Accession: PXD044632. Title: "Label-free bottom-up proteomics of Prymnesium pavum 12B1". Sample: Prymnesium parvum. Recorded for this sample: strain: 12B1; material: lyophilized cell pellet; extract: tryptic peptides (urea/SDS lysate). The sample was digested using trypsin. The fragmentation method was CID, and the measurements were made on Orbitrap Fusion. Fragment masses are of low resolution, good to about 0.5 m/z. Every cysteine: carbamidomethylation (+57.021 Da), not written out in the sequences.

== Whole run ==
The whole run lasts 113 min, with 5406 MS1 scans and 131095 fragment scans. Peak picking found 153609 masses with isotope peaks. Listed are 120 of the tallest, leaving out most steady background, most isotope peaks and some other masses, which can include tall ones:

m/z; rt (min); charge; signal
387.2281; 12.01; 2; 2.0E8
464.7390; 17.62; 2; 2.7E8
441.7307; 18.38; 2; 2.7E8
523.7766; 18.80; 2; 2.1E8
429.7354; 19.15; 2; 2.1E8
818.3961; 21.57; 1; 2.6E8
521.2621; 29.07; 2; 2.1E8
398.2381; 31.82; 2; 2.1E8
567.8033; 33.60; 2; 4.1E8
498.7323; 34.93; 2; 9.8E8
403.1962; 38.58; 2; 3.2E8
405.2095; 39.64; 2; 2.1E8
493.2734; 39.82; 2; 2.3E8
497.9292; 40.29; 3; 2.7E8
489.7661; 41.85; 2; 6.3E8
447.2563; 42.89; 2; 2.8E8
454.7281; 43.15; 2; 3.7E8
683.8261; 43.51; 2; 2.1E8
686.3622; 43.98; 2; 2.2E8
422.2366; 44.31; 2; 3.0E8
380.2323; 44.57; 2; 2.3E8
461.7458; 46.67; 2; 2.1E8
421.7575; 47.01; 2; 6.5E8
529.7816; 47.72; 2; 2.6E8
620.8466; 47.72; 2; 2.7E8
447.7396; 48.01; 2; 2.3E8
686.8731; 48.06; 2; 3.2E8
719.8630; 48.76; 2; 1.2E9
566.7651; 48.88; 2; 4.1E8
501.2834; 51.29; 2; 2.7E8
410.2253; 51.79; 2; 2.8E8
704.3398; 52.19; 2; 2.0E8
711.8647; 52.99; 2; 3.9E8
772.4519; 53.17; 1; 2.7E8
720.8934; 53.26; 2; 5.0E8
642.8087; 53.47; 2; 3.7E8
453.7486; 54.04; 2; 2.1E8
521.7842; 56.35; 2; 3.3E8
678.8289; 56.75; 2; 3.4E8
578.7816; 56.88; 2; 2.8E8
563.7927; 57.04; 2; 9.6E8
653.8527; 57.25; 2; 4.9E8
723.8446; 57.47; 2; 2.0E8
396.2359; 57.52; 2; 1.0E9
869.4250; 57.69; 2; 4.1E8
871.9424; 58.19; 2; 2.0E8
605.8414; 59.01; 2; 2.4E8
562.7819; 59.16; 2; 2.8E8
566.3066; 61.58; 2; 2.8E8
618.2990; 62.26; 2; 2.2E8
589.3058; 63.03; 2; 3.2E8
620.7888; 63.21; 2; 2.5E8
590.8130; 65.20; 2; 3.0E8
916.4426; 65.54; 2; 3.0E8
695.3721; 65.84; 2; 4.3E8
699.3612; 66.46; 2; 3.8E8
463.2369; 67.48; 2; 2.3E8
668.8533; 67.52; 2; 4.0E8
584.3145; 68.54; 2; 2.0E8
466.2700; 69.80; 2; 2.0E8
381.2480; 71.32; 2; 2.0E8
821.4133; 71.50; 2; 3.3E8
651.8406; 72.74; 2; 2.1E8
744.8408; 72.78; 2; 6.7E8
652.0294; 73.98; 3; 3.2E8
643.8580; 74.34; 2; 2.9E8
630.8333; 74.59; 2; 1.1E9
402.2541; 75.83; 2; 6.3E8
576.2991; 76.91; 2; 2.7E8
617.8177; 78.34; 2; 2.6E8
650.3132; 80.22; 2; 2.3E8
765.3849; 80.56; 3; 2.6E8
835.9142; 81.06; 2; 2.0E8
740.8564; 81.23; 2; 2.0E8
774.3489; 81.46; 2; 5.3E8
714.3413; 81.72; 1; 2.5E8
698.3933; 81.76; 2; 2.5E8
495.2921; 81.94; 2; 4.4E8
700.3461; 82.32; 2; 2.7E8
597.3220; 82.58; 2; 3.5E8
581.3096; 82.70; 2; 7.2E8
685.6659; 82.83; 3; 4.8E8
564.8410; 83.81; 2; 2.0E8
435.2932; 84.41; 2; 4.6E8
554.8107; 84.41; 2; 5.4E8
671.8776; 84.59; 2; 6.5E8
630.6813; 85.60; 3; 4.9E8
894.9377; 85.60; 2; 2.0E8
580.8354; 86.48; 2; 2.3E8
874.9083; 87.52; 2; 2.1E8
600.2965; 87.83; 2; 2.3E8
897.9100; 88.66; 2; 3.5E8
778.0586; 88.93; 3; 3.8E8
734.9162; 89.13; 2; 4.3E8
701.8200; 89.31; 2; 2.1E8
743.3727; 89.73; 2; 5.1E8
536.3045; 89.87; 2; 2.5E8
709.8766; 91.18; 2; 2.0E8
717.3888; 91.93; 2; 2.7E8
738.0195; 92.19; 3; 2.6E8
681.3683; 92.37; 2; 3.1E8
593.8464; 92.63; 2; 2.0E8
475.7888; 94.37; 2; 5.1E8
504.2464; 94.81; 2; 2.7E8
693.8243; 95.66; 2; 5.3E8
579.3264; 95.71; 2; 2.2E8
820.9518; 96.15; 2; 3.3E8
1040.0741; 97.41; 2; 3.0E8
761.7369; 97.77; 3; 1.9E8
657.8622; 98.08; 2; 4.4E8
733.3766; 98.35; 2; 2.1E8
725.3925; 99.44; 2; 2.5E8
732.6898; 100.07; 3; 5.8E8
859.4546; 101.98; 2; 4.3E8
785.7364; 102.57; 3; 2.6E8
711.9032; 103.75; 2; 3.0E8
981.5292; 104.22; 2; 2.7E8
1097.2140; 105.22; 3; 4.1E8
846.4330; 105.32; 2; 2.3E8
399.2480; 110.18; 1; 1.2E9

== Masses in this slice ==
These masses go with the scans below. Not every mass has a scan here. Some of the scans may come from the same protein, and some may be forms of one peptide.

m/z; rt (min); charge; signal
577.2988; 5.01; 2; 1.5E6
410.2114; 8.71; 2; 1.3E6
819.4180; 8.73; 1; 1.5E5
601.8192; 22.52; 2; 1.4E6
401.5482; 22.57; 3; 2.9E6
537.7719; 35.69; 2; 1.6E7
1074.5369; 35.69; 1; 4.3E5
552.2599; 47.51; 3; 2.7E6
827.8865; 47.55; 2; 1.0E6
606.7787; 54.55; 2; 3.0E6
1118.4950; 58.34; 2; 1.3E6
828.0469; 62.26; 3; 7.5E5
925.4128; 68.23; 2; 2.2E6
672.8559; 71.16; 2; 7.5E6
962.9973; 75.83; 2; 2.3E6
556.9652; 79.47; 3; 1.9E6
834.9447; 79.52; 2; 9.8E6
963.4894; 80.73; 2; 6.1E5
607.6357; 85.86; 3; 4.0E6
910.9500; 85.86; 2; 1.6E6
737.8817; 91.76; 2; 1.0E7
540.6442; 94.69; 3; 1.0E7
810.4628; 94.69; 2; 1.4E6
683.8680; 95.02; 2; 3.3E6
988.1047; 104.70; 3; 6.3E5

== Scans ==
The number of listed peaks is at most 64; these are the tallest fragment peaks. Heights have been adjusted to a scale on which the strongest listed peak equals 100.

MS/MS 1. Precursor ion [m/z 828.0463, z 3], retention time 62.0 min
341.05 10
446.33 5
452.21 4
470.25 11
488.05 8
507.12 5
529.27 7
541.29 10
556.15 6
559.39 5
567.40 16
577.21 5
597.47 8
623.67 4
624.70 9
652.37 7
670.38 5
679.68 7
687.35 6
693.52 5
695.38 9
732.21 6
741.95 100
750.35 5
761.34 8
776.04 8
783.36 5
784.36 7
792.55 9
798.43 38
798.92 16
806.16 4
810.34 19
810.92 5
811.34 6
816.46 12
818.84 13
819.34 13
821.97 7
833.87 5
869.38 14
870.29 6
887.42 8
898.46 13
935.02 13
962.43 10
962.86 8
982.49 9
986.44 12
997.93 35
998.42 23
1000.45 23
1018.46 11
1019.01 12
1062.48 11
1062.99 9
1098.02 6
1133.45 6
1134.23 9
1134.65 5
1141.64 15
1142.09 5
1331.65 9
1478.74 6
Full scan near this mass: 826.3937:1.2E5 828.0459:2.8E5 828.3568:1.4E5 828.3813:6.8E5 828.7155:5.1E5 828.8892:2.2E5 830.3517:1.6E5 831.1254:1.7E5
Peptide call: EASAEAQEALPHDFPGHQGATYR
Estimated confidence: 99%
Source protein: 2-isopropylmalate synthase (AB1Y20_001976, A0AB34J9P6)
Interpreted peaks:
mz,ion
567.40,y5
695.38,y6
986.44,y9
1133.45,y10
624.70,y11²⁺
693.52,y12²⁺
741.95,y13²⁺
798.43,y14²⁺
833.87,y15²⁺
898.46,y16²⁺
962.43,y17²⁺
997.93,y18²⁺
1062.48,y19²⁺
1098.02,y20²⁺
1141.64,y21²⁺
488.05,b5
559.39,b6
687.35,b7
816.46,b8
887.42,b9
1000.45,b10
341.05,b4-H2O
470.25,b5-H2O
541.29,b6-H2O
670.38,b7-NH3
869.38,b9-H2O
982.49,b10-H2O
1331.65,b13-H2O
1478.74,b14-H2O

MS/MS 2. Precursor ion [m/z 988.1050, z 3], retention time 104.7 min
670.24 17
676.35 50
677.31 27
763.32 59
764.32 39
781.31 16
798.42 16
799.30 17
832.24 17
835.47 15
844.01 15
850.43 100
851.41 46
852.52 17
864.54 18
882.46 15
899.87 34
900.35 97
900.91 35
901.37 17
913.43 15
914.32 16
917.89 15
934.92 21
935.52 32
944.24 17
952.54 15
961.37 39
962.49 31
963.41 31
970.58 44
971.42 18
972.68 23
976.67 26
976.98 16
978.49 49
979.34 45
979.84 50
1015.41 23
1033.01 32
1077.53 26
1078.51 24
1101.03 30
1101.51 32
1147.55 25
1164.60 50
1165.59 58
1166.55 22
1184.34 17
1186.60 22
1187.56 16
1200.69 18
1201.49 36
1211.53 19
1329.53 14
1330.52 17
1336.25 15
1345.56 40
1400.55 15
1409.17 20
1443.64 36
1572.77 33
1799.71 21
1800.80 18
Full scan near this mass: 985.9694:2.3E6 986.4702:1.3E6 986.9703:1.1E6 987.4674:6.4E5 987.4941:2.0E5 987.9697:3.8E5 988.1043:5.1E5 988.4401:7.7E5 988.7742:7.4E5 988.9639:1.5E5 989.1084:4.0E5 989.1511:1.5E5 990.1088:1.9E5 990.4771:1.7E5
Peptide call: MYNNFQDTWELENLSVQSSSQDAGAK
Estimated confidence: 90%
Source protein: 2-isopropylmalate synthase (AB1Y20_001976, A0AB34J9P6)
Interpreted peaks:
mz,ion
676.35,y7
763.32,y8
850.43,y9
978.49,y10
1077.53,y11
1164.60,y12
670.24,b5
798.42,b6
913.43,b7
1329.53,b10
900.35,b14²⁺
781.31,b6-NH3
677.31,y7+i
851.41,y9+i

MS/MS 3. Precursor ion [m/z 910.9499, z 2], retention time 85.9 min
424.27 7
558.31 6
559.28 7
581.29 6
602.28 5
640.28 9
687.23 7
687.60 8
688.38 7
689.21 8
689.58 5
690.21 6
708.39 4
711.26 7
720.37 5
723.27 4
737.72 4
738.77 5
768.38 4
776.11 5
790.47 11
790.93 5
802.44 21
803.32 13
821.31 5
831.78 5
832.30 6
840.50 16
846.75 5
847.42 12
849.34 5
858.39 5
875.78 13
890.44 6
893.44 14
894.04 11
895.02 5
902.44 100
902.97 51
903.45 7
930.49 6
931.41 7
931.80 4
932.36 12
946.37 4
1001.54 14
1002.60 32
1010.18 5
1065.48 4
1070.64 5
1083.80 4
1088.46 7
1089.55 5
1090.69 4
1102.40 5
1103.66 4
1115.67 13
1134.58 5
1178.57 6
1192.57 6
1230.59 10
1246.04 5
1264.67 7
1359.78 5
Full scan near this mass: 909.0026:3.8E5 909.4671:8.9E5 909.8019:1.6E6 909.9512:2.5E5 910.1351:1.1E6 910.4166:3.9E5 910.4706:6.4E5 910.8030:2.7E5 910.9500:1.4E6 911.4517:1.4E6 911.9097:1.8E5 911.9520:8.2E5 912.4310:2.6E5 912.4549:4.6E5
Peptide call: ELGYEDIAKDEAQLAR
Estimated confidence: 90%
Source protein: 2-isopropylmalate synthase (AB1Y20_001976, A0AB34J9P6)
Interpreted peaks:
mz,ion
558.31,y5
802.44,y7
930.49,y8
1001.54,y9
1134.58,b10
689.21,b6-H2O
1002.60,b9-NH3
902.44,parent-H2O²⁺
803.32,y7+i

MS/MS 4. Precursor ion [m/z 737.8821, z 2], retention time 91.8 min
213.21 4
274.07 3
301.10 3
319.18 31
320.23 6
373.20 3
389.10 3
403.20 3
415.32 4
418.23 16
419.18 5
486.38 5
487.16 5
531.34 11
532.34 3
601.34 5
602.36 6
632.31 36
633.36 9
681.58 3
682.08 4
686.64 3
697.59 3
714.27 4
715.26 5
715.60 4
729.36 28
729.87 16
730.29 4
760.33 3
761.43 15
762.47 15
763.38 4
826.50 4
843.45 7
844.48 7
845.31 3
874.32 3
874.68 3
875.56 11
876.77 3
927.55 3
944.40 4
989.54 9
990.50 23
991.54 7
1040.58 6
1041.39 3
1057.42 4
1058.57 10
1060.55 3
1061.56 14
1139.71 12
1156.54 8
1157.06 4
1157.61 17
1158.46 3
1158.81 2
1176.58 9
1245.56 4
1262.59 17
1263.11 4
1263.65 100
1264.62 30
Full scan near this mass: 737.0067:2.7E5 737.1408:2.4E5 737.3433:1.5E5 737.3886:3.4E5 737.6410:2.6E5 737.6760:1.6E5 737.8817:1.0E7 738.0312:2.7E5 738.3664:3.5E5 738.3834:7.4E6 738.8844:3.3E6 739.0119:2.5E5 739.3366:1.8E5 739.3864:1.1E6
Peptide call: VISDADLETLVGDK
Estimated confidence: 99%
Source protein: 2-isopropylmalate synthase (AB1Y20_001976, A0AB34J9P6)
Interpreted peaks:
mz,ion
319.18,y3
418.23,y4
531.34,y5
632.31,y6
761.43,y7
989.54,y9
1060.55,y10
1262.59,y12
213.21,b2
415.32,b4
601.34,b6
714.27,b7
843.45,b8
944.40,b9
1057.42,b10
1156.54,b11
301.10,y3-H2O
1157.61,y11-H2O
1245.56,y12-NH3
729.87,parent-NH3²⁺
419.18,y4+i
532.34,y5+i
633.36,y6+i
1158.46,y11-H2O+i

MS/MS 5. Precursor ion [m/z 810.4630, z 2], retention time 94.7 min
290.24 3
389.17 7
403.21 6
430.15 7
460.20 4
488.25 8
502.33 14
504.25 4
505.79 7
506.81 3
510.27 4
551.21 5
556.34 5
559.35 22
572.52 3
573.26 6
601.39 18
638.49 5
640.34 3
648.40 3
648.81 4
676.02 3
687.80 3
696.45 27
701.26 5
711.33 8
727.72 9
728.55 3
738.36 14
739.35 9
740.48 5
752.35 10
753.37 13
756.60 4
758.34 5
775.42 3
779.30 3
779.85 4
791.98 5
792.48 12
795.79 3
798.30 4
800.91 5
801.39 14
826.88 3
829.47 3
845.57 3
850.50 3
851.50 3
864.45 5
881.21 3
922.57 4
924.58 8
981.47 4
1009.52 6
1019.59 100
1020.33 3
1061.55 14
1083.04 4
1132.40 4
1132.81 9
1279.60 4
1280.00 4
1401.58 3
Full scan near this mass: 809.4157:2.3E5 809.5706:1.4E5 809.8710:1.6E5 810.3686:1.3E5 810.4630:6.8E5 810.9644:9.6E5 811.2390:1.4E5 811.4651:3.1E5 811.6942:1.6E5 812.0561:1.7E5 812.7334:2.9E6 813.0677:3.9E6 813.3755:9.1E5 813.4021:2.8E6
Peptide call: VVAAFLPLLHPTEGR
Estimated confidence: 99%
Source protein: Protochlorophyllide reductase (AB1Y20_013584, A0AB34IG08)
Interpreted peaks:
mz,ion
559.35,y5
696.45,y6
922.57,y8
1019.59,y9
510.27,y9²⁺
1132.81,y10
1279.60,y11
640.34,y11²⁺
676.02,y12²⁺
488.25,b5
601.39,b6
924.58,b9
1061.55,b10
792.48,y7-NH3
460.20,a5
573.26,a6
801.39,parent-H2O²⁺

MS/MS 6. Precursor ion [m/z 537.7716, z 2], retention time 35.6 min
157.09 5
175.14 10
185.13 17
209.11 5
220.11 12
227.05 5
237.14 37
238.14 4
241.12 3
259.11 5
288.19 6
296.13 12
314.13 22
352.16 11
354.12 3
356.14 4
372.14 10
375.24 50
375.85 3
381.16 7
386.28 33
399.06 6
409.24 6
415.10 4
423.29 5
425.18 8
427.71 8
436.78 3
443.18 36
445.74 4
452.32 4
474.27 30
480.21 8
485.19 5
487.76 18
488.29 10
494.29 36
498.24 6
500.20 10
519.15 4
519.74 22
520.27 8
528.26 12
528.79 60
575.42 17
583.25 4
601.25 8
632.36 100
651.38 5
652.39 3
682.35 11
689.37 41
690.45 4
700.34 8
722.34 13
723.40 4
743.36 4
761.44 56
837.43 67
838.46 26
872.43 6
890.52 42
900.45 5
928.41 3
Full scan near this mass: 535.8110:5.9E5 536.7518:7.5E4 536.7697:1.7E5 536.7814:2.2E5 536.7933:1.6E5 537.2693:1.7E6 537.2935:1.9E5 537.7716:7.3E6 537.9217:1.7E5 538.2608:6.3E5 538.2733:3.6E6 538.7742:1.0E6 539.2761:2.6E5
Peptide call: SPEEGTVSIR
Estimated confidence: 99%
Source protein: Protochlorophyllide reductase (AB1Y20_013584, A0AB34IG08)
Interpreted peaks:
mz,ion
175.14,y1
288.19,y2
375.24,y3
474.27,y4
575.42,y5
632.36,y6
761.44,y7
890.52,y8
445.74,y8²⁺
494.29,y9²⁺
185.13,b2
314.13,b3
443.18,b4
500.20,b5
601.25,b6
700.34,b7
900.45,b9
743.36,y7-H2O
296.13,b3-H2O
425.18,b4-H2O
583.25,b6-H2O
682.35,b7-H2O
415.10,a4
528.79,parent-H2O²⁺

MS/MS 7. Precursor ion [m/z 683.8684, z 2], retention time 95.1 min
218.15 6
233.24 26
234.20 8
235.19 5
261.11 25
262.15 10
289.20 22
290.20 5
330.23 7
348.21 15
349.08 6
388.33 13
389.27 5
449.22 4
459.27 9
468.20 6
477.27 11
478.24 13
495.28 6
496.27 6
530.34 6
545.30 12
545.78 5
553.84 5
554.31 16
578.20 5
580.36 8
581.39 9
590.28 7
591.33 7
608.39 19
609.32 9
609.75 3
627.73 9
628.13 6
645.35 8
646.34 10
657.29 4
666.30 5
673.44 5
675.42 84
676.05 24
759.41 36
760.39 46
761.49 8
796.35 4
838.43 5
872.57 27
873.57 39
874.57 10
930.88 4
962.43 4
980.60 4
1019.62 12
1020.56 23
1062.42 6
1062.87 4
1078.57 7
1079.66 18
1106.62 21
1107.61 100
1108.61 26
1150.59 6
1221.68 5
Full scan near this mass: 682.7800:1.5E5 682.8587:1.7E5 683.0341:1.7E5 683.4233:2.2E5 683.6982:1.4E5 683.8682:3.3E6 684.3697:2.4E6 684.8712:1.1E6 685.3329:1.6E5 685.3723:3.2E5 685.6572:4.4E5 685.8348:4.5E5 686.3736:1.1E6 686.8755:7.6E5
Peptide call: LFSFINDAAVAAK
Estimated confidence: 99%
Source protein: Glycoside hydrolase family 2 catalytic domain-containing protein (AB1Y20_004957, A0AB34J2T1)
Interpreted peaks:
mz,ion
218.15,y2
289.20,y3
388.33,y4
459.27,y5
530.34,y6
645.35,y7
759.41,y8
872.57,y9
1019.62,y10
1106.62,y11
553.84,y11²⁺
261.11,b2
348.21,b3
495.28,b4
608.39,b5
1078.57,b10
330.23,b3-H2O
477.27,b4-H2O
478.24,b4-NH3
590.28,b5-H2O
962.43,b9-NH3
233.24,a2
580.36,a5
389.27,y4+i
609.32,b5+i

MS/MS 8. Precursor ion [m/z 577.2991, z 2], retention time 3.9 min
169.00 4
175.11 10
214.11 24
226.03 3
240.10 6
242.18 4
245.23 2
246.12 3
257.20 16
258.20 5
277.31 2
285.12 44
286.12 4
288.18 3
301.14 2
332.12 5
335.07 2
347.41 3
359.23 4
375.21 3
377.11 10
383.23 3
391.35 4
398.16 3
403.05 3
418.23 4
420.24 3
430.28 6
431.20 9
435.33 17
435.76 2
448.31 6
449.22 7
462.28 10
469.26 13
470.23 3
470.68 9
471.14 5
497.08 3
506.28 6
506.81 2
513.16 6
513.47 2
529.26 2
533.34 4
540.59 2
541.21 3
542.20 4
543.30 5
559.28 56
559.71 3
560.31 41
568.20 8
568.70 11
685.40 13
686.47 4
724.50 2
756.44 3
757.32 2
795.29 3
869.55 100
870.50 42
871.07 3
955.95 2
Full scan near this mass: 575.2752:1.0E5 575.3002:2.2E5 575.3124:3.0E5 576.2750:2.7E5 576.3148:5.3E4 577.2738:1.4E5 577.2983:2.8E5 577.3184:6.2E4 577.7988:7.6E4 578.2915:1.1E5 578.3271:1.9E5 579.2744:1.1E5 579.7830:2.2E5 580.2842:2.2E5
Peptide call: GDSVALGEHIR
Estimated confidence: 50%
Other contenders: KKYVEEMAR (10%); none of these (40%)
Another sequence also explains some of the peaks.
Source protein: UBA domain-containing protein (AB1Y20_004509, A0AB34IZE8), if the peptide is right
Interpreted peaks (best match):
mz,ion
175.11,y1
288.18,y2
724.50,y6
359.23,b4
430.28,b5
543.30,b6
242.18,b3-H2O
568.20,parent-H2O²⁺

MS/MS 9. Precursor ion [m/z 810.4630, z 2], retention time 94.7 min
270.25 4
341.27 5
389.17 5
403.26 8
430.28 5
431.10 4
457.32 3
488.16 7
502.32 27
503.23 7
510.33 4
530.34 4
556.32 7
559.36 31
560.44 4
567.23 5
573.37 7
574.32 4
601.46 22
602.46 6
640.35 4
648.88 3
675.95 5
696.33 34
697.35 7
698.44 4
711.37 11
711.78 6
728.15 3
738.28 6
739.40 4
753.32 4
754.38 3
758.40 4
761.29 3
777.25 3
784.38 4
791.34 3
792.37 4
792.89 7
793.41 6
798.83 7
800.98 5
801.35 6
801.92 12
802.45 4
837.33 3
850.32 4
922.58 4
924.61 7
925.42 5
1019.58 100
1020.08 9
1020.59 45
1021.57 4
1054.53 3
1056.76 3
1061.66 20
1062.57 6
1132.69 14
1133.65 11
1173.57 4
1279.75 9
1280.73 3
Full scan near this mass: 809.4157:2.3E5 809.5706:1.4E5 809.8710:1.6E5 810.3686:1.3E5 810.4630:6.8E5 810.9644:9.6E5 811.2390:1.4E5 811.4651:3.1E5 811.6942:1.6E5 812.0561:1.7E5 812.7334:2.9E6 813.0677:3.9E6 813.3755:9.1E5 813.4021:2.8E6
Same precursor as scan 5 and at about the same time. Recurring here: scan 5's y6, y8, y9, y9²⁺, y10, y11, y11²⁺ and y12²⁺.
Peptide call: VVAAFLPLLHPTEGR
Estimated confidence: 99%
Source protein: Protochlorophyllide reductase (AB1Y20_013584, A0AB34IG08)
Interpreted peaks:
mz,ion
559.36,y5
696.33,y6
922.58,y8
1019.58,y9
510.33,y9²⁺
1132.69,y10
1279.75,y11
640.35,y11²⁺
675.95,y12²⁺
711.37,y13²⁺
270.25,b3
341.27,b4
601.46,b6
698.44,b7
924.61,b9
1061.66,b10
791.34,y7-H2O
792.37,y7-NH3
573.37,a6
560.44,y5+i
602.46,b6+i
697.35,y6+i
925.42,b9+i
1062.57,b10+i
1133.65,y10+i
1280.73,y11+i

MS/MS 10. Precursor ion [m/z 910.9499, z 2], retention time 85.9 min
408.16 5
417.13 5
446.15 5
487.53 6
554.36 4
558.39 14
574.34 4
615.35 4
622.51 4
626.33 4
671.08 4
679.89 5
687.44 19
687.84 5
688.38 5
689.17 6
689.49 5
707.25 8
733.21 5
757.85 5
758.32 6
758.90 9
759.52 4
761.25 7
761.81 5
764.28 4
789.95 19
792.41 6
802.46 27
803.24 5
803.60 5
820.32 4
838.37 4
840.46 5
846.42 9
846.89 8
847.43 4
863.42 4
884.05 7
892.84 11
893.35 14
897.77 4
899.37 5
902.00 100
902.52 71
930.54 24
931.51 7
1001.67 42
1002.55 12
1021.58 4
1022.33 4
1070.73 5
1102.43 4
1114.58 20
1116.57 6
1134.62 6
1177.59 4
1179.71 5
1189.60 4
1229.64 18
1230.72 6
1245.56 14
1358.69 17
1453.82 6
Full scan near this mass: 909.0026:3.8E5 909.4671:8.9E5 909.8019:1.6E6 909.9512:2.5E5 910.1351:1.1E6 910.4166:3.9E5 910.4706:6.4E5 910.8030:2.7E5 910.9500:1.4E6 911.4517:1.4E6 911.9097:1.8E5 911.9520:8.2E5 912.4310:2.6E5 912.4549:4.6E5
The same precursor as scan 3 and at about the same time. Recurring here: scan 3's b10, y5, y7, y8 and y9.
Peptide call: ELGYEDIAKDEAQLAR
Estimated confidence: 99%
Source protein: 2-isopropylmalate synthase (AB1Y20_001976, A0AB34J9P6)
Interpreted peaks:
mz,ion
558.39,y5
687.44,y6
802.46,y7
930.54,y8
1001.67,y9
1114.58,y10
1229.64,y11
615.35,y11²⁺
1358.69,y12
679.89,y12²⁺
789.95,y14²⁺
846.42,y15²⁺
707.25,b6
820.32,b7
1134.62,b10
574.34,b5-H2O
1116.57,b10-H2O
1245.56,b11-H2O
792.41,a7
863.42,a8
902.00,parent-H2O²⁺
931.51,y8+i
1230.72,y11+i

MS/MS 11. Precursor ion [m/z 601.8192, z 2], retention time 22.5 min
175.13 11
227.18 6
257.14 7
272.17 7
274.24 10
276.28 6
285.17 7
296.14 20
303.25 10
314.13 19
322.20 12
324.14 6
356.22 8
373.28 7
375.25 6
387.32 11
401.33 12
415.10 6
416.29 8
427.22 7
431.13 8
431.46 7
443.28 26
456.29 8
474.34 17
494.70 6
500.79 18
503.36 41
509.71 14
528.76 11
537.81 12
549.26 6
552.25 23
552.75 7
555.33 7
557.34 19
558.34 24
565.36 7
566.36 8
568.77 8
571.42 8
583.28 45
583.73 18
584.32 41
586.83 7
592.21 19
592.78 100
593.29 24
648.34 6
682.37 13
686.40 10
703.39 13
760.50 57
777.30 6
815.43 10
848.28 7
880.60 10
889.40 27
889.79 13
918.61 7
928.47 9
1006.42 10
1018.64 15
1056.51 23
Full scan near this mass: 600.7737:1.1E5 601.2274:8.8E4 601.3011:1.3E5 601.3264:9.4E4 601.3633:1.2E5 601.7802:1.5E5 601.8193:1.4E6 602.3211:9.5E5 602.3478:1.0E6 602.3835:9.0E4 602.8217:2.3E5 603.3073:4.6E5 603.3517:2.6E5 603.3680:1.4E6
Relative to scan 6, the neutral mass is about 128.10 Da heavier. Shared peaks include that scan's b3 and b4. Shifted by that mass: scan 6's y1 to 303.25 (y2 here), y2 to 416.29 (y3 here), y3 to 503.36 (y4 here), y5 to 703.39 (y6 here), y6 to 760.50 (y7 here).
Peptide call: SPEEGTVSIRK
Estimated confidence: 99%
Source protein: Protochlorophyllide reductase (AB1Y20_013584, A0AB34IG08)
Interpreted peaks:
mz,ion
303.25,y2
416.29,y3
503.36,y4
703.39,y6
760.50,y7
889.40,y8
1018.64,y9
509.71,y9²⁺
558.34,y10²⁺
314.13,b3
443.28,b4
1056.51,b10
285.17,y2-H2O
686.40,y6-NH3
296.14,b3-H2O
583.28,b6-H2O
682.37,b7-H2O
415.10,a4
592.78,parent-H2O²⁺

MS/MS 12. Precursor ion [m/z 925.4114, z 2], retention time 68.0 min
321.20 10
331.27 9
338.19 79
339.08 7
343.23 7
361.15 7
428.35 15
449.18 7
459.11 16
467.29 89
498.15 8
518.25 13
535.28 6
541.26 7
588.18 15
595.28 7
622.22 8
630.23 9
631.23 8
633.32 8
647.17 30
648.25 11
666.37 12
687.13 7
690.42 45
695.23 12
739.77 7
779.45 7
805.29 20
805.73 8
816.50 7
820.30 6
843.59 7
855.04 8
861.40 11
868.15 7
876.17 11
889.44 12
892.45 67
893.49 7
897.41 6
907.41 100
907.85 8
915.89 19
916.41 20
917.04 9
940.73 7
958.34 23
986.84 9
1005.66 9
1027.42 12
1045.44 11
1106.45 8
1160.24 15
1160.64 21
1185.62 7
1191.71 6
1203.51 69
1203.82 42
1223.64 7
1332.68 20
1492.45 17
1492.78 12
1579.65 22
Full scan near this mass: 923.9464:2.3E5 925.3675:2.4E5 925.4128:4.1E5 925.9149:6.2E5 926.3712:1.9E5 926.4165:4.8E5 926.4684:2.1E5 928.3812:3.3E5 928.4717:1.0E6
Peptide call: AQASCEPTISDPDFSPK
Estimated confidence: 99%
Source protein: Glycoside hydrolase family 2 catalytic domain-containing protein (AB1Y20_004957, A0AB34J2T1)
Interpreted peaks:
mz,ion
331.27,y3
690.42,y6
805.29,y7
892.45,y8
1005.66,y9
1106.45,y10
1203.51,y11
1332.68,y12
1492.45,y13
1579.65,y14
518.25,b5
647.17,b6
958.34,b9
1045.44,b10
1160.64,b11
1185.62,y11-H2O
630.23,b6-NH3
1027.42,b10-H2O
916.41,parent-H2O²⁺
648.25,b6+i
893.49,y8+i

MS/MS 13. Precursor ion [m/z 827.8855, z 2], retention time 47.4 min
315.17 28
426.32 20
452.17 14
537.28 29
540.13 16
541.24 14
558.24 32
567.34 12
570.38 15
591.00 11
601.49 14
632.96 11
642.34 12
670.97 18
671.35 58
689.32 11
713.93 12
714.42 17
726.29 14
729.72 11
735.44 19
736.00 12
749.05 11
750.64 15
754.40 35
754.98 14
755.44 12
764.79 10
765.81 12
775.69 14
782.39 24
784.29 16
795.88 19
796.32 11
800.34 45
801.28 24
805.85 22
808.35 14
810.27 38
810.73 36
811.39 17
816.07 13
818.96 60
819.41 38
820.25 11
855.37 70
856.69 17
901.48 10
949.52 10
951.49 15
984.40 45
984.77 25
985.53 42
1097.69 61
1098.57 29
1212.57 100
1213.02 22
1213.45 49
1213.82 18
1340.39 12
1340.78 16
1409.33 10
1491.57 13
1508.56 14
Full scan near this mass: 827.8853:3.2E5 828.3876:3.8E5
Peptide call: ANEKDIETCYNAVK
Estimated confidence: 99%
Source protein: 2-isopropylmalate synthase (AB1Y20_001976, A0AB34J9P6)
Interpreted peaks:
mz,ion
754.40,y6
855.37,y7
984.40,y8
1097.69,y9
1212.57,y10
1340.78,y11
670.97,y11²⁺
735.44,y12²⁺
315.17,b3
558.24,b5
671.35,b6
800.34,b7
901.48,b8
1508.56,b13
754.98,b13²⁺
782.39,b7-H2O
1491.57,b13-NH3
818.96,parent-H2O²⁺
801.28,b7+i
1098.57,y9+i

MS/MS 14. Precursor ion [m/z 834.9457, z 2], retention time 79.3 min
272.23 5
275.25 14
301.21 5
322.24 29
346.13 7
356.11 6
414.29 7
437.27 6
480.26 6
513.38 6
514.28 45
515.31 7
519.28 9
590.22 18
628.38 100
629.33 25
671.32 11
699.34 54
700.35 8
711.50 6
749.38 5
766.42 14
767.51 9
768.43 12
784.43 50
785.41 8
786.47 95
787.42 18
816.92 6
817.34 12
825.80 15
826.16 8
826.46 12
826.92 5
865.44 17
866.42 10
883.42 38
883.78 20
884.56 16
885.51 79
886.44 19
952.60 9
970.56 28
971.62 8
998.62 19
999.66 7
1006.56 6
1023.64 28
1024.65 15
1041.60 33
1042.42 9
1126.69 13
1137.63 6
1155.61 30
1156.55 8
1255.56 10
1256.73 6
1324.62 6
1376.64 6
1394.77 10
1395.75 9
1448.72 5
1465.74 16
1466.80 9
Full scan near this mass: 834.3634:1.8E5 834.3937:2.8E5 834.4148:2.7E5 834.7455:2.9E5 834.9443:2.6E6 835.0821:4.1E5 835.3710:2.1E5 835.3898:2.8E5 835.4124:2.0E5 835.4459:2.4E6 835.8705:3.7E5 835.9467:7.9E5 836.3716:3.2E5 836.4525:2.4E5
Peptide call: GTAAIEQIVSANPAAAGK
Estimated confidence: 99%
Source protein: Protochlorophyllide reductase (AB1Y20_013584, A0AB34IG08)
Interpreted peaks:
mz,ion
275.25,y3
346.13,y4
514.28,y6
628.38,y7
699.34,y8
786.47,y9
885.51,y10
998.62,y11
1126.69,y12
1255.56,y13
301.21,b4
414.29,b5
671.32,b7
784.43,b8
883.42,b9
970.56,b10
1041.60,b11
1155.61,b12
1394.77,b15
1465.74,b16
768.43,y9-H2O
711.50,y15-H2O²⁺
766.42,b8-H2O
865.44,b9-H2O
952.60,b10-H2O
1023.64,b11-H2O
1137.63,b12-H2O
1376.64,b15-H2O
1448.72,b16-NH3
825.80,parent-H2O²⁺
629.33,y7+i
700.35,y8+i
785.41,b8+i
787.42,y9+i
866.42,b9-H2O+i
886.44,y10+i
971.62,b10+i
999.66,y11+i
1024.65,b11-H2O+i
1042.42,b11+i
1156.55,b12+i
1256.73,y13+i
1395.75,b15+i
1466.80,b16+i

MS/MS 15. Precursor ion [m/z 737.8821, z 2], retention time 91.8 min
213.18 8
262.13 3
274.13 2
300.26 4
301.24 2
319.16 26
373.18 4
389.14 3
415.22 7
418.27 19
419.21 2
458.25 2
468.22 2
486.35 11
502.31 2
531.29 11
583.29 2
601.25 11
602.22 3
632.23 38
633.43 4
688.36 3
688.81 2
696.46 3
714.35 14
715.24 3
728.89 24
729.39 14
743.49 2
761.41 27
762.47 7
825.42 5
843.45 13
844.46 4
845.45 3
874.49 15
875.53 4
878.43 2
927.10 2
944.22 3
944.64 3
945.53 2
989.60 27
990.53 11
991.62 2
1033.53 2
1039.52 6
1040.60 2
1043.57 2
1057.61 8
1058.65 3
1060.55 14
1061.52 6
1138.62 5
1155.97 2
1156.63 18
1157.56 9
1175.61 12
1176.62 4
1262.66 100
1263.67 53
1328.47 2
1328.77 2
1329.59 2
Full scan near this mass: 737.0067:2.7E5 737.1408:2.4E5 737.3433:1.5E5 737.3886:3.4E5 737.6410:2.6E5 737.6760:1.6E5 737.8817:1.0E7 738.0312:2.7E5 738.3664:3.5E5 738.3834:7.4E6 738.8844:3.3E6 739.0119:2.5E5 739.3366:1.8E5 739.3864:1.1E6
Same precursor as scan 4 and at about the same time. Shared peaks include that scan's y3, y4, y5, y6, y7, y9, y10 and y12.
Peptide call: VISDADLETLVGDK
Estimated confidence: 99%
Source protein: 2-isopropylmalate synthase (AB1Y20_001976, A0AB34J9P6)
Interpreted peaks:
mz,ion
262.13,y2
319.16,y3
418.27,y4
531.29,y5
632.23,y6
761.41,y7
874.49,y8
989.60,y9
1060.55,y10
1175.61,y11
1262.66,y12
688.36,y13²⁺
213.18,b2
300.26,b3
415.22,b4
486.35,b5
601.25,b6
714.35,b7
843.45,b8
944.64,b9
1057.61,b10
1156.63,b11
468.22,b5-H2O
583.29,b6-H2O
696.46,b7-H2O
825.42,b8-H2O
1039.52,b10-H2O
1138.62,b11-H2O
728.89,parent-H2O²⁺
419.21,y4+i
602.22,b6+i
715.24,b7+i
762.47,y7+i
844.46,b8+i
875.53,y8+i
945.53,b9+i
990.53,y9+i
1040.60,b10-H2O+i
1058.65,b10+i
1061.52,y10+i
1176.62,y11+i
1263.67,y12+i

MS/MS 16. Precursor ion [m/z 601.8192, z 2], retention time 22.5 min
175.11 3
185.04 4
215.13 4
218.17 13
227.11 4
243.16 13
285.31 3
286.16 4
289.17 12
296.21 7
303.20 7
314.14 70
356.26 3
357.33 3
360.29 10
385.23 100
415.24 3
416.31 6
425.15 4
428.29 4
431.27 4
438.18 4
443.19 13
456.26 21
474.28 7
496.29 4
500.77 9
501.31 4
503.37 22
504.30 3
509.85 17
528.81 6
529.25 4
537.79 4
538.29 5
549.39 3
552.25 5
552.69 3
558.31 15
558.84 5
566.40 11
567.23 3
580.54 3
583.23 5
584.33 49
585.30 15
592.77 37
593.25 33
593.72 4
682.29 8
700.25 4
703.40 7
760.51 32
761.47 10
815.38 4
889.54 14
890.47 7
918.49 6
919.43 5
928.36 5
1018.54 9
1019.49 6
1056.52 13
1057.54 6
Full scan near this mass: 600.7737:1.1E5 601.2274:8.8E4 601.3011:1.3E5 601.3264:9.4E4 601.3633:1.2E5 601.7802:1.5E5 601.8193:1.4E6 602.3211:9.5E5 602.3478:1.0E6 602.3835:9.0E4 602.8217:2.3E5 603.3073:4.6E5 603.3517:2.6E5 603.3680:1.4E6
Same precursor as scan 11 and at about the same time. Shared peaks include that scan's y3, y4, y6, y7, y8, y9, y9²⁺ and y10²⁺.
Peptide call: SPEEGTVSIRK
Estimated confidence: 99%
Source protein: Protochlorophyllide reductase (AB1Y20_013584, A0AB34IG08)
Interpreted peaks:
mz,ion
303.20,y2
416.31,y3
503.37,y4
703.40,y6
760.51,y7
889.54,y8
1018.54,y9
509.85,y9²⁺
558.31,y10²⁺
185.04,b2
314.14,b3
443.19,b4
700.25,b7
1056.52,b10
285.31,y2-H2O
500.77,y9-H2O²⁺
296.21,b3-H2O
425.15,b4-H2O
583.23,b6-H2O
682.29,b7-H2O
415.24,a4
592.77,parent-H2O²⁺
504.30,y4+i
761.47,y7+i
890.47,y8+i
1019.49,y9+i
1057.54,b10+i

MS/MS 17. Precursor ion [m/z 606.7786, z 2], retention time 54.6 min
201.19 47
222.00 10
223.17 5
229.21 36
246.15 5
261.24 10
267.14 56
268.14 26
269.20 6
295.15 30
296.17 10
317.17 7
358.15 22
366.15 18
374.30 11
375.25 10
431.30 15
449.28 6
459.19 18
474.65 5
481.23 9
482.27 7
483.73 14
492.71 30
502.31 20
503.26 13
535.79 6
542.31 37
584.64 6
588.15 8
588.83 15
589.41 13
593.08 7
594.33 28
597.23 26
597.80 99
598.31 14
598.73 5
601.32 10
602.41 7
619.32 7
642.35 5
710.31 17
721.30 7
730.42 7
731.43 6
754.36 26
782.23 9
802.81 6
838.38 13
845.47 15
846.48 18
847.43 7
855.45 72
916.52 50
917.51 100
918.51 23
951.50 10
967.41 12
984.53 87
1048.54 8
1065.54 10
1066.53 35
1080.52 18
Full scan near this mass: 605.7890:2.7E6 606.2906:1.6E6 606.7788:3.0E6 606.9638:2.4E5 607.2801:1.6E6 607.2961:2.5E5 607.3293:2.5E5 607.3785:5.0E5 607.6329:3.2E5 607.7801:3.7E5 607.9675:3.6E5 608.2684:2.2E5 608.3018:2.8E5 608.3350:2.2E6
Against scan 13, the neutral mass is about 442.21 Da lighter. The peaks in common include that scan's y6, y7 and y8. Moved by the same mass: that scan's b6 to 229.21 (b2 here), b7 to 358.15 (b3 here), b8 to 459.19 (b4 here), b13 to 1066.53 (b9 here).
Peptide call: DIETCYNAVK
Estimated confidence: 99%
Source protein: 2-isopropylmalate synthase (AB1Y20_001976, A0AB34J9P6)
Interpreted peaks:
mz,ion
246.15,y2
317.17,y3
431.30,y4
594.33,y5
754.36,y6
855.45,y7
984.53,y8
492.71,y8²⁺
229.21,b2
358.15,b3
459.19,b4
619.32,b5
782.23,b6
967.41,b8
1066.53,b9
838.38,y7-NH3
1080.52,y9-NH3
601.32,b5-H2O
1048.54,b9-H2O
201.19,a2
597.80,parent-H2O²⁺

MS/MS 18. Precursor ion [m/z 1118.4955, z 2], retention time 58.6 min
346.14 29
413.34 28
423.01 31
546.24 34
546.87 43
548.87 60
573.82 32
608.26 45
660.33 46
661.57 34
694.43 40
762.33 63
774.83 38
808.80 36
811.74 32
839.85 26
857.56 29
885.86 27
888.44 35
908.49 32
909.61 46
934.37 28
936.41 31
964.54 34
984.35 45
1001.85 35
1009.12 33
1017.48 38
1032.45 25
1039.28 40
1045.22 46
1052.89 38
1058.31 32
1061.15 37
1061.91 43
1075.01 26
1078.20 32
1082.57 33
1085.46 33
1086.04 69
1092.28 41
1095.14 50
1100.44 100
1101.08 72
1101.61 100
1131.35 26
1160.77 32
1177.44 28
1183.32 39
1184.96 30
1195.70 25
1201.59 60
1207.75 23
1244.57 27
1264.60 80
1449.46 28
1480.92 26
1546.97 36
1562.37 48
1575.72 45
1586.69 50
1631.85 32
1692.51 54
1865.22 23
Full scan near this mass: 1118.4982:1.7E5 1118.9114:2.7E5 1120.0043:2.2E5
Peptide call: HAATYEIM[Oxidation]TPESVGADQADGR with an M+1 precursor
Estimated confidence: 75%
Other contenders: none of these (25%)
Source protein: 2-isopropylmalate synthase (AB1Y20_001976, A0AB34J9P6), if the peptide is right
Interpreted peaks:
mz,ion
546.24,y5
888.44,y9
1201.59,y12
1449.46,y14
1131.35,b10
909.61,b17²⁺

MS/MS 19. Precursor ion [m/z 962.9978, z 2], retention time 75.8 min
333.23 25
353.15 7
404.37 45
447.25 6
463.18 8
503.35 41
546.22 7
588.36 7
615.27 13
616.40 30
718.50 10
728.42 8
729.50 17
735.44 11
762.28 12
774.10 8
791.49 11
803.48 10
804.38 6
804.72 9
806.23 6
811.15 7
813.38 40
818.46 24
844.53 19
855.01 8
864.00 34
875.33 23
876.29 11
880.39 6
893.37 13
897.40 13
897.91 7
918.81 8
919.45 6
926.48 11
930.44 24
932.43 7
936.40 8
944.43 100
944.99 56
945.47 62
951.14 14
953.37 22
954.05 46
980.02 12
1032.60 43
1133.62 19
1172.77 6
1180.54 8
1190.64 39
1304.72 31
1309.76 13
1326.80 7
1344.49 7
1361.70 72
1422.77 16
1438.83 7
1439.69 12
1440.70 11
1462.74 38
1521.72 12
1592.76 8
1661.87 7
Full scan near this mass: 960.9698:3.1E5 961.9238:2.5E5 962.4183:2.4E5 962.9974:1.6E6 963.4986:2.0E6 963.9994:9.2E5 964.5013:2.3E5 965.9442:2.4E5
Peptide call: VVTYTGNGTSTDIIVASAR
Estimated confidence: 99%
Source protein: 2-isopropylmalate synthase (AB1Y20_001976, A0AB34J9P6)
Interpreted peaks:
mz,ion
333.23,y3
404.37,y4
503.35,y5
616.40,y6
729.50,y7
844.53,y8
1032.60,y10
1133.62,y11
1190.64,y12
1304.72,y13
1361.70,y14
1462.74,y15
813.38,y16²⁺
864.00,y17²⁺
463.18,b4
735.44,b7
893.37,b9
1309.76,b13
1422.77,b14
1521.72,b15
1592.76,b16
1172.77,y12-H2O
855.01,y17-H2O²⁺
546.22,b5-H2O
718.50,b7-NH3
1661.87,b17-H2O
954.05,parent-H2O²⁺

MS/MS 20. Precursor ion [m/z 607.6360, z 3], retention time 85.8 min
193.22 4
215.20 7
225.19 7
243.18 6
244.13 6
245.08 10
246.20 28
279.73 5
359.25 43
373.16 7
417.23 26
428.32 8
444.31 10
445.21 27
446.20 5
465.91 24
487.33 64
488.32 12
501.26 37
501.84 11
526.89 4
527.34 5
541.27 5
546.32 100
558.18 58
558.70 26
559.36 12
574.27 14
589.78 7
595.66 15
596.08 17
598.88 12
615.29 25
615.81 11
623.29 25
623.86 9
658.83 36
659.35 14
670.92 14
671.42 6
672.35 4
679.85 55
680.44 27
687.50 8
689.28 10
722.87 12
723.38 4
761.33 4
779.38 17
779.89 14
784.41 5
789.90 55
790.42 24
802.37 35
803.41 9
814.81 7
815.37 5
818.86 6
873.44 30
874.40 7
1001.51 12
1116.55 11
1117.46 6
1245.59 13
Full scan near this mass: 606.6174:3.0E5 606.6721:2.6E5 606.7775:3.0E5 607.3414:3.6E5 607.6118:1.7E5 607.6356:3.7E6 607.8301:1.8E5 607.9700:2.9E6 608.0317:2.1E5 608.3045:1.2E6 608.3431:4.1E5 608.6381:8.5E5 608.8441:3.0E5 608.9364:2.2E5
The same neutral mass as scan 10, at another charge and at about the same time. Shared peaks include that scan's y6, y7, y9, y11²⁺, y12²⁺ and y14²⁺.
Peptide call: ELGYEDIAKDEAQLAR
Estimated confidence: 99%
Source protein: 2-isopropylmalate synthase (AB1Y20_001976, A0AB34J9P6)
Interpreted peaks:
mz,ion
246.20,y2
359.25,y3
487.33,y4
244.13,y4²⁺
279.73,y5²⁺
687.50,y6
802.37,y7
465.91,y8²⁺
1001.51,y9
501.26,y9²⁺
615.29,y11²⁺
679.85,y12²⁺
761.33,y13²⁺
789.90,y14²⁺
243.18,b2
541.27,y5-NH3
784.41,y7-H2O
670.92,y12-H2O²⁺
225.19,b2-H2O
445.21,b4-H2O
574.27,b5-H2O
689.28,b6-H2O
873.44,b8-H2O
1116.55,b10-H2O
1245.59,b11-H2O
623.29,b11-H2O²⁺
658.83,b12-H2O²⁺
722.87,b13-H2O²⁺
779.38,b14-H2O²⁺
215.20,a2
558.18,y10²⁺ or y5
558.70,b10-H2O²⁺ or y15-H2O³⁺
488.32,y4+i
803.41,y7+i
874.40,b8-H2O+i
1117.46,b10-H2O+i

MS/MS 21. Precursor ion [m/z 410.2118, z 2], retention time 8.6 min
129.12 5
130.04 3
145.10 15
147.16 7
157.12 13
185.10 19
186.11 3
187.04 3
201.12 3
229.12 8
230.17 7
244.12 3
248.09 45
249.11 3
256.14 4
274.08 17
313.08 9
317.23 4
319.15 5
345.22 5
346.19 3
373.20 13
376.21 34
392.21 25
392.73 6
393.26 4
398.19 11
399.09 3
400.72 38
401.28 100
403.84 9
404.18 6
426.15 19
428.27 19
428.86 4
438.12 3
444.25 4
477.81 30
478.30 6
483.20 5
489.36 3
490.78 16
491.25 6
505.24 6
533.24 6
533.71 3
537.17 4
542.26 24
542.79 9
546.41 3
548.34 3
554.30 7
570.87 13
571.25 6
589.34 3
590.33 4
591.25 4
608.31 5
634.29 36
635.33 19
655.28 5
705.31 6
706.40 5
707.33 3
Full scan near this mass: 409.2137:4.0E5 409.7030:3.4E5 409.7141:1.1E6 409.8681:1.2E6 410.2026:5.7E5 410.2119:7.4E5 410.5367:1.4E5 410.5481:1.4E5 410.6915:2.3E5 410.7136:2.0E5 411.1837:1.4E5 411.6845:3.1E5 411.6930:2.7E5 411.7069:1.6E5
Peptide call: EGSGLGATK
Estimated confidence: 99%
Source protein: 2-isopropylmalate synthase (AB1Y20_001976, A0AB34J9P6)
Interpreted peaks:
mz,ion
147.16,y1
248.09,y2
319.15,y3
376.21,y4
489.36,y5
546.41,y6
187.04,b2
274.08,b3
444.25,b5
129.12,y1-H2O
256.14,b3-H2O
313.08,b4-H2O
426.15,b5-H2O
483.20,b6-H2O
554.30,b7-H2O
655.28,b8-H2O
401.28,parent-H2O²⁺

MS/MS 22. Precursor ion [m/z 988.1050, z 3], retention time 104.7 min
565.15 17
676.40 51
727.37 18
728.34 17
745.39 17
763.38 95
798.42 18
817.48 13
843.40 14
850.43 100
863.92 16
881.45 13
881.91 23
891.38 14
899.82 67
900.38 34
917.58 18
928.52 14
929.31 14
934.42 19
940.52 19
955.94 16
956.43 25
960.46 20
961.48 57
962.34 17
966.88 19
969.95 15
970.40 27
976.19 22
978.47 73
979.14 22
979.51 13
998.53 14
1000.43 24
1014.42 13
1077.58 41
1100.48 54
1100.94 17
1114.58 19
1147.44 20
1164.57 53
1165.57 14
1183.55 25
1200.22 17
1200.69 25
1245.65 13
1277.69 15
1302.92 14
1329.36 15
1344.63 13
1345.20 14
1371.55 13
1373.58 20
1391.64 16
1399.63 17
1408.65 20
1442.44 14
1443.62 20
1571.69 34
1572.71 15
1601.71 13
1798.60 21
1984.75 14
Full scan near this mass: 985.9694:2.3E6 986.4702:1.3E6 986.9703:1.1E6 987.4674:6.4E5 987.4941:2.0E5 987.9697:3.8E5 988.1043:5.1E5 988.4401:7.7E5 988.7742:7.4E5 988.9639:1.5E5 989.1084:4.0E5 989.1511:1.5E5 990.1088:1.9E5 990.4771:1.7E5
Same precursor as scan 2 and at about the same time. Shared peaks include scan 2's b6, y7, y8, y9, y10, y11 and y12.
Peptide call: MYNNFQDTWELENLSVQSSSQDAGAK
Estimated confidence: 99%
Source protein: 2-isopropylmalate synthase (AB1Y20_001976, A0AB34J9P6)
Interpreted peaks:
mz,ion
676.40,y7
763.38,y8
850.43,y9
978.47,y10
1077.58,y11
1164.57,y12
1277.69,y13
1391.64,y14
817.48,y16²⁺
881.91,y17²⁺
798.42,b6
1014.42,b8
1571.69,b12
843.40,b13²⁺
899.82,b14²⁺
1100.48,b18²⁺
1344.63,b23²⁺
1373.58,b24²⁺
1408.65,b25²⁺
745.39,y8-H2O
960.46,y10-H2O
961.48,y10-NH3
1183.55,b9-NH3
934.42,b15-H2O²⁺
1399.63,b25-H2O²⁺
962.34,y10-NH3+i
1165.57,y12+i
1572.71,b12+i

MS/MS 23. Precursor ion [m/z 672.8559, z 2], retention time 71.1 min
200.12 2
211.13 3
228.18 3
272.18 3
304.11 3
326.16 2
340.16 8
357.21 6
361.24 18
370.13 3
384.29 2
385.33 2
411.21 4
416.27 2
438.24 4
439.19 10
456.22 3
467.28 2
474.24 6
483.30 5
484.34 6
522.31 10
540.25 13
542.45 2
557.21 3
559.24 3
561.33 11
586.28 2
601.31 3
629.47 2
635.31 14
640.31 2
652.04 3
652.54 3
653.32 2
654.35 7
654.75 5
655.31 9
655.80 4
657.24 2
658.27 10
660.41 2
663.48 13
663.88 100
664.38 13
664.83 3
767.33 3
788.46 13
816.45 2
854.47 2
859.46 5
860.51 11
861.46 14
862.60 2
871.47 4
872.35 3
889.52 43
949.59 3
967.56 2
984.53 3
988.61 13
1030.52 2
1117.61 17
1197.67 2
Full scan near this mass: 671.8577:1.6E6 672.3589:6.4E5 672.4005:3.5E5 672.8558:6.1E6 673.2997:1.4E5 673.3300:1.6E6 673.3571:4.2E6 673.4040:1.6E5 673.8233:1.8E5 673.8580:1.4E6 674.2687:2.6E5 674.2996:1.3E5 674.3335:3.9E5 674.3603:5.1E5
Peptide call: QVEVTLNSLGER
Estimated confidence: 99%
Source protein: 2-isopropylmalate synthase (AB1Y20_001976, A0AB34J9P6)
Interpreted peaks:
mz,ion
304.11,y2
361.24,y3
474.24,y4
561.33,y5
788.46,y7
889.52,y8
988.61,y9
1117.61,y10
228.18,b2
357.21,b3
557.21,b5
984.53,b9
658.27,y6-NH3
211.13,b2-NH3
340.16,b3-NH3
438.24,b4-H2O
439.19,b4-NH3
540.25,b5-NH3
652.54,b6-H2O
767.33,b7-NH3
854.47,b8-NH3
967.56,b9-NH3
200.12,a2
663.88,parent-H2O²⁺

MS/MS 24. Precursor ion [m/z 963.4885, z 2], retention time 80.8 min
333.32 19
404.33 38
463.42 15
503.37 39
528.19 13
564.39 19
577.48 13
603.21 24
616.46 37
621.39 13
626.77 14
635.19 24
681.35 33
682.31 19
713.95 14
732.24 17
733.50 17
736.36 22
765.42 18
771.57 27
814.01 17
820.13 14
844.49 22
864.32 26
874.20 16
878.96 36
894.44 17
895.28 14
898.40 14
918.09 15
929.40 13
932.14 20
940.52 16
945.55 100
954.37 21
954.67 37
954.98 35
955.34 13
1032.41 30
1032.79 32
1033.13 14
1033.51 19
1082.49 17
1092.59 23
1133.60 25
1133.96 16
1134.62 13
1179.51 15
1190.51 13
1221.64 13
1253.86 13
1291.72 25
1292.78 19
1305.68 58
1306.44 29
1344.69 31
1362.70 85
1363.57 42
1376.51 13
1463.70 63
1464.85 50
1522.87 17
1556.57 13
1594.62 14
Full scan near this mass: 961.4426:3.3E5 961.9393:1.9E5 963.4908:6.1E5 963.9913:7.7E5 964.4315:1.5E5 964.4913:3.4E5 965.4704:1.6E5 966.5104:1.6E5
Against scan 19, this peptide measures about 0.98 Da heavier. Recurring here: scan 19's y3, y4, y5, y6, y8, y10, y11 and y12.
Peptide call: VVTYTGN[Deamidated]GTSTDIIVASAR
Estimated confidence: 99%
Source protein: 2-isopropylmalate synthase (AB1Y20_001976, A0AB34J9P6)
Interpreted peaks:
mz,ion
333.32,y3
404.33,y4
503.37,y5
616.46,y6
844.49,y8
945.55,y9
1032.79,y10
1133.60,y11
1190.51,y12
1305.68,y13
1362.70,y14
1463.70,y15
814.01,y16²⁺
564.39,b5
621.39,b6
736.36,b7
894.44,b9
1082.49,b11
1522.87,b15
1179.51,b12-H2O
765.42,a8
954.67,parent-H2O²⁺
1363.57,y14+i
1464.85,y15+i

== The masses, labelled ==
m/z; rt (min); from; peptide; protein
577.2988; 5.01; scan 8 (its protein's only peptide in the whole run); GDSVALGEHIR (uncertain); UBA domain-containing protein (A0AB34IZE8), if the peptide is right (rests on one peptide)
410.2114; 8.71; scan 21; EGSGLGATK; 2-isopropylmalate synthase (A0AB34J9P6)
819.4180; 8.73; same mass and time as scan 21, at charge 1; EGSGLGATK; 2-isopropylmalate synthase (A0AB34J9P6)
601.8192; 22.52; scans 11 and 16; SPEEGTVSIRK; Protochlorophyllide reductase (A0AB34IG08)
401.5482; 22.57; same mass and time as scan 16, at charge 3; SPEEGTVSIRK; Protochlorophyllide reductase (A0AB34IG08)
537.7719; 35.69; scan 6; SPEEGTVSIR; Protochlorophyllide reductase (A0AB34IG08)
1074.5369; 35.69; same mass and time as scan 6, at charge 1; SPEEGTVSIR; Protochlorophyllide reductase (A0AB34IG08)
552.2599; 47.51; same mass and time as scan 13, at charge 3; ANEKDIETCYNAVK; 2-isopropylmalate synthase (A0AB34J9P6)
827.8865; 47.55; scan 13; ANEKDIETCYNAVK; 2-isopropylmalate synthase (A0AB34J9P6)
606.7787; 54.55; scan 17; DIETCYNAVK; 2-isopropylmalate synthase (A0AB34J9P6)
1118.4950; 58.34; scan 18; HAATYEIM[Oxidation]TPESVGADQADGR with an M+1 precursor (uncertain); 2-isopropylmalate synthase (A0AB34J9P6), if the peptide is right
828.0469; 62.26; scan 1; EASAEAQEALPHDFPGHQGATYR; 2-isopropylmalate synthase (A0AB34J9P6)
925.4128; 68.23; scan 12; AQASCEPTISDPDFSPK; Glycoside hydrolase family 2 catalytic domain-containing protein (A0AB34J2T1)
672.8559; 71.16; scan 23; QVEVTLNSLGER; 2-isopropylmalate synthase (A0AB34J9P6)
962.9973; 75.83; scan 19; VVTYTGNGTSTDIIVASAR; 2-isopropylmalate synthase (A0AB34J9P6)
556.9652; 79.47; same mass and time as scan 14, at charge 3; GTAAIEQIVSANPAAAGK; Protochlorophyllide reductase (A0AB34IG08)
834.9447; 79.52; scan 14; GTAAIEQIVSANPAAAGK; Protochlorophyllide reductase (A0AB34IG08)
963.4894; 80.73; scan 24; VVTYTGN[Deamidated]GTSTDIIVASAR; 2-isopropylmalate synthase (A0AB34J9P6)
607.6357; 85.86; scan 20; ELGYEDIAKDEAQLAR; 2-isopropylmalate synthase (A0AB34J9P6)
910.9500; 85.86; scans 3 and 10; ELGYEDIAKDEAQLAR; 2-isopropylmalate synthase (A0AB34J9P6)
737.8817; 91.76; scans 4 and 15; VISDADLETLVGDK; 2-isopropylmalate synthase (A0AB34J9P6)
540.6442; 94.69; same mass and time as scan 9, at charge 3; VVAAFLPLLHPTEGR; Protochlorophyllide reductase (A0AB34IG08)
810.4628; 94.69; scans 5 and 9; VVAAFLPLLHPTEGR; Protochlorophyllide reductase (A0AB34IG08)
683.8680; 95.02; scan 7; LFSFINDAAVAAK; Glycoside hydrolase family 2 catalytic domain-containing protein (A0AB34J2T1)
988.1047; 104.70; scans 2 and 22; MYNNFQDTWELENLSVQSSSQDAGAK; 2-isopropylmalate synthase (A0AB34J9P6)

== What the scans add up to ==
- Scans 1, 2, 3, 4, 10, 13, 15, 17, 19, 20, 21, 22, 23 and 24: 9 peptides of 2-isopropylmalate synthase (AB1Y20_001976, A0AB34J9P6). These scans cover residues 607-620, 756-767, 879-894, 908-947, 1021-1052 and 1054-1072 of its 1088 residues. Scan 18 may belong here too.
- Scans 5, 6, 9, 11, 14 and 16: 4 peptides of Protochlorophyllide reductase (AB1Y20_013584, A0AB34IG08). These scans cover residues 25-42, 103-117 and 218-228 of its 266 residues.
- Scans 7 and 12: 2 peptides of Glycoside hydrolase family 2 catalytic domain-containing protein (AB1Y20_004957, A0AB34J2T1). These scans cover residues 225-237 and 386-402 of its 612 residues.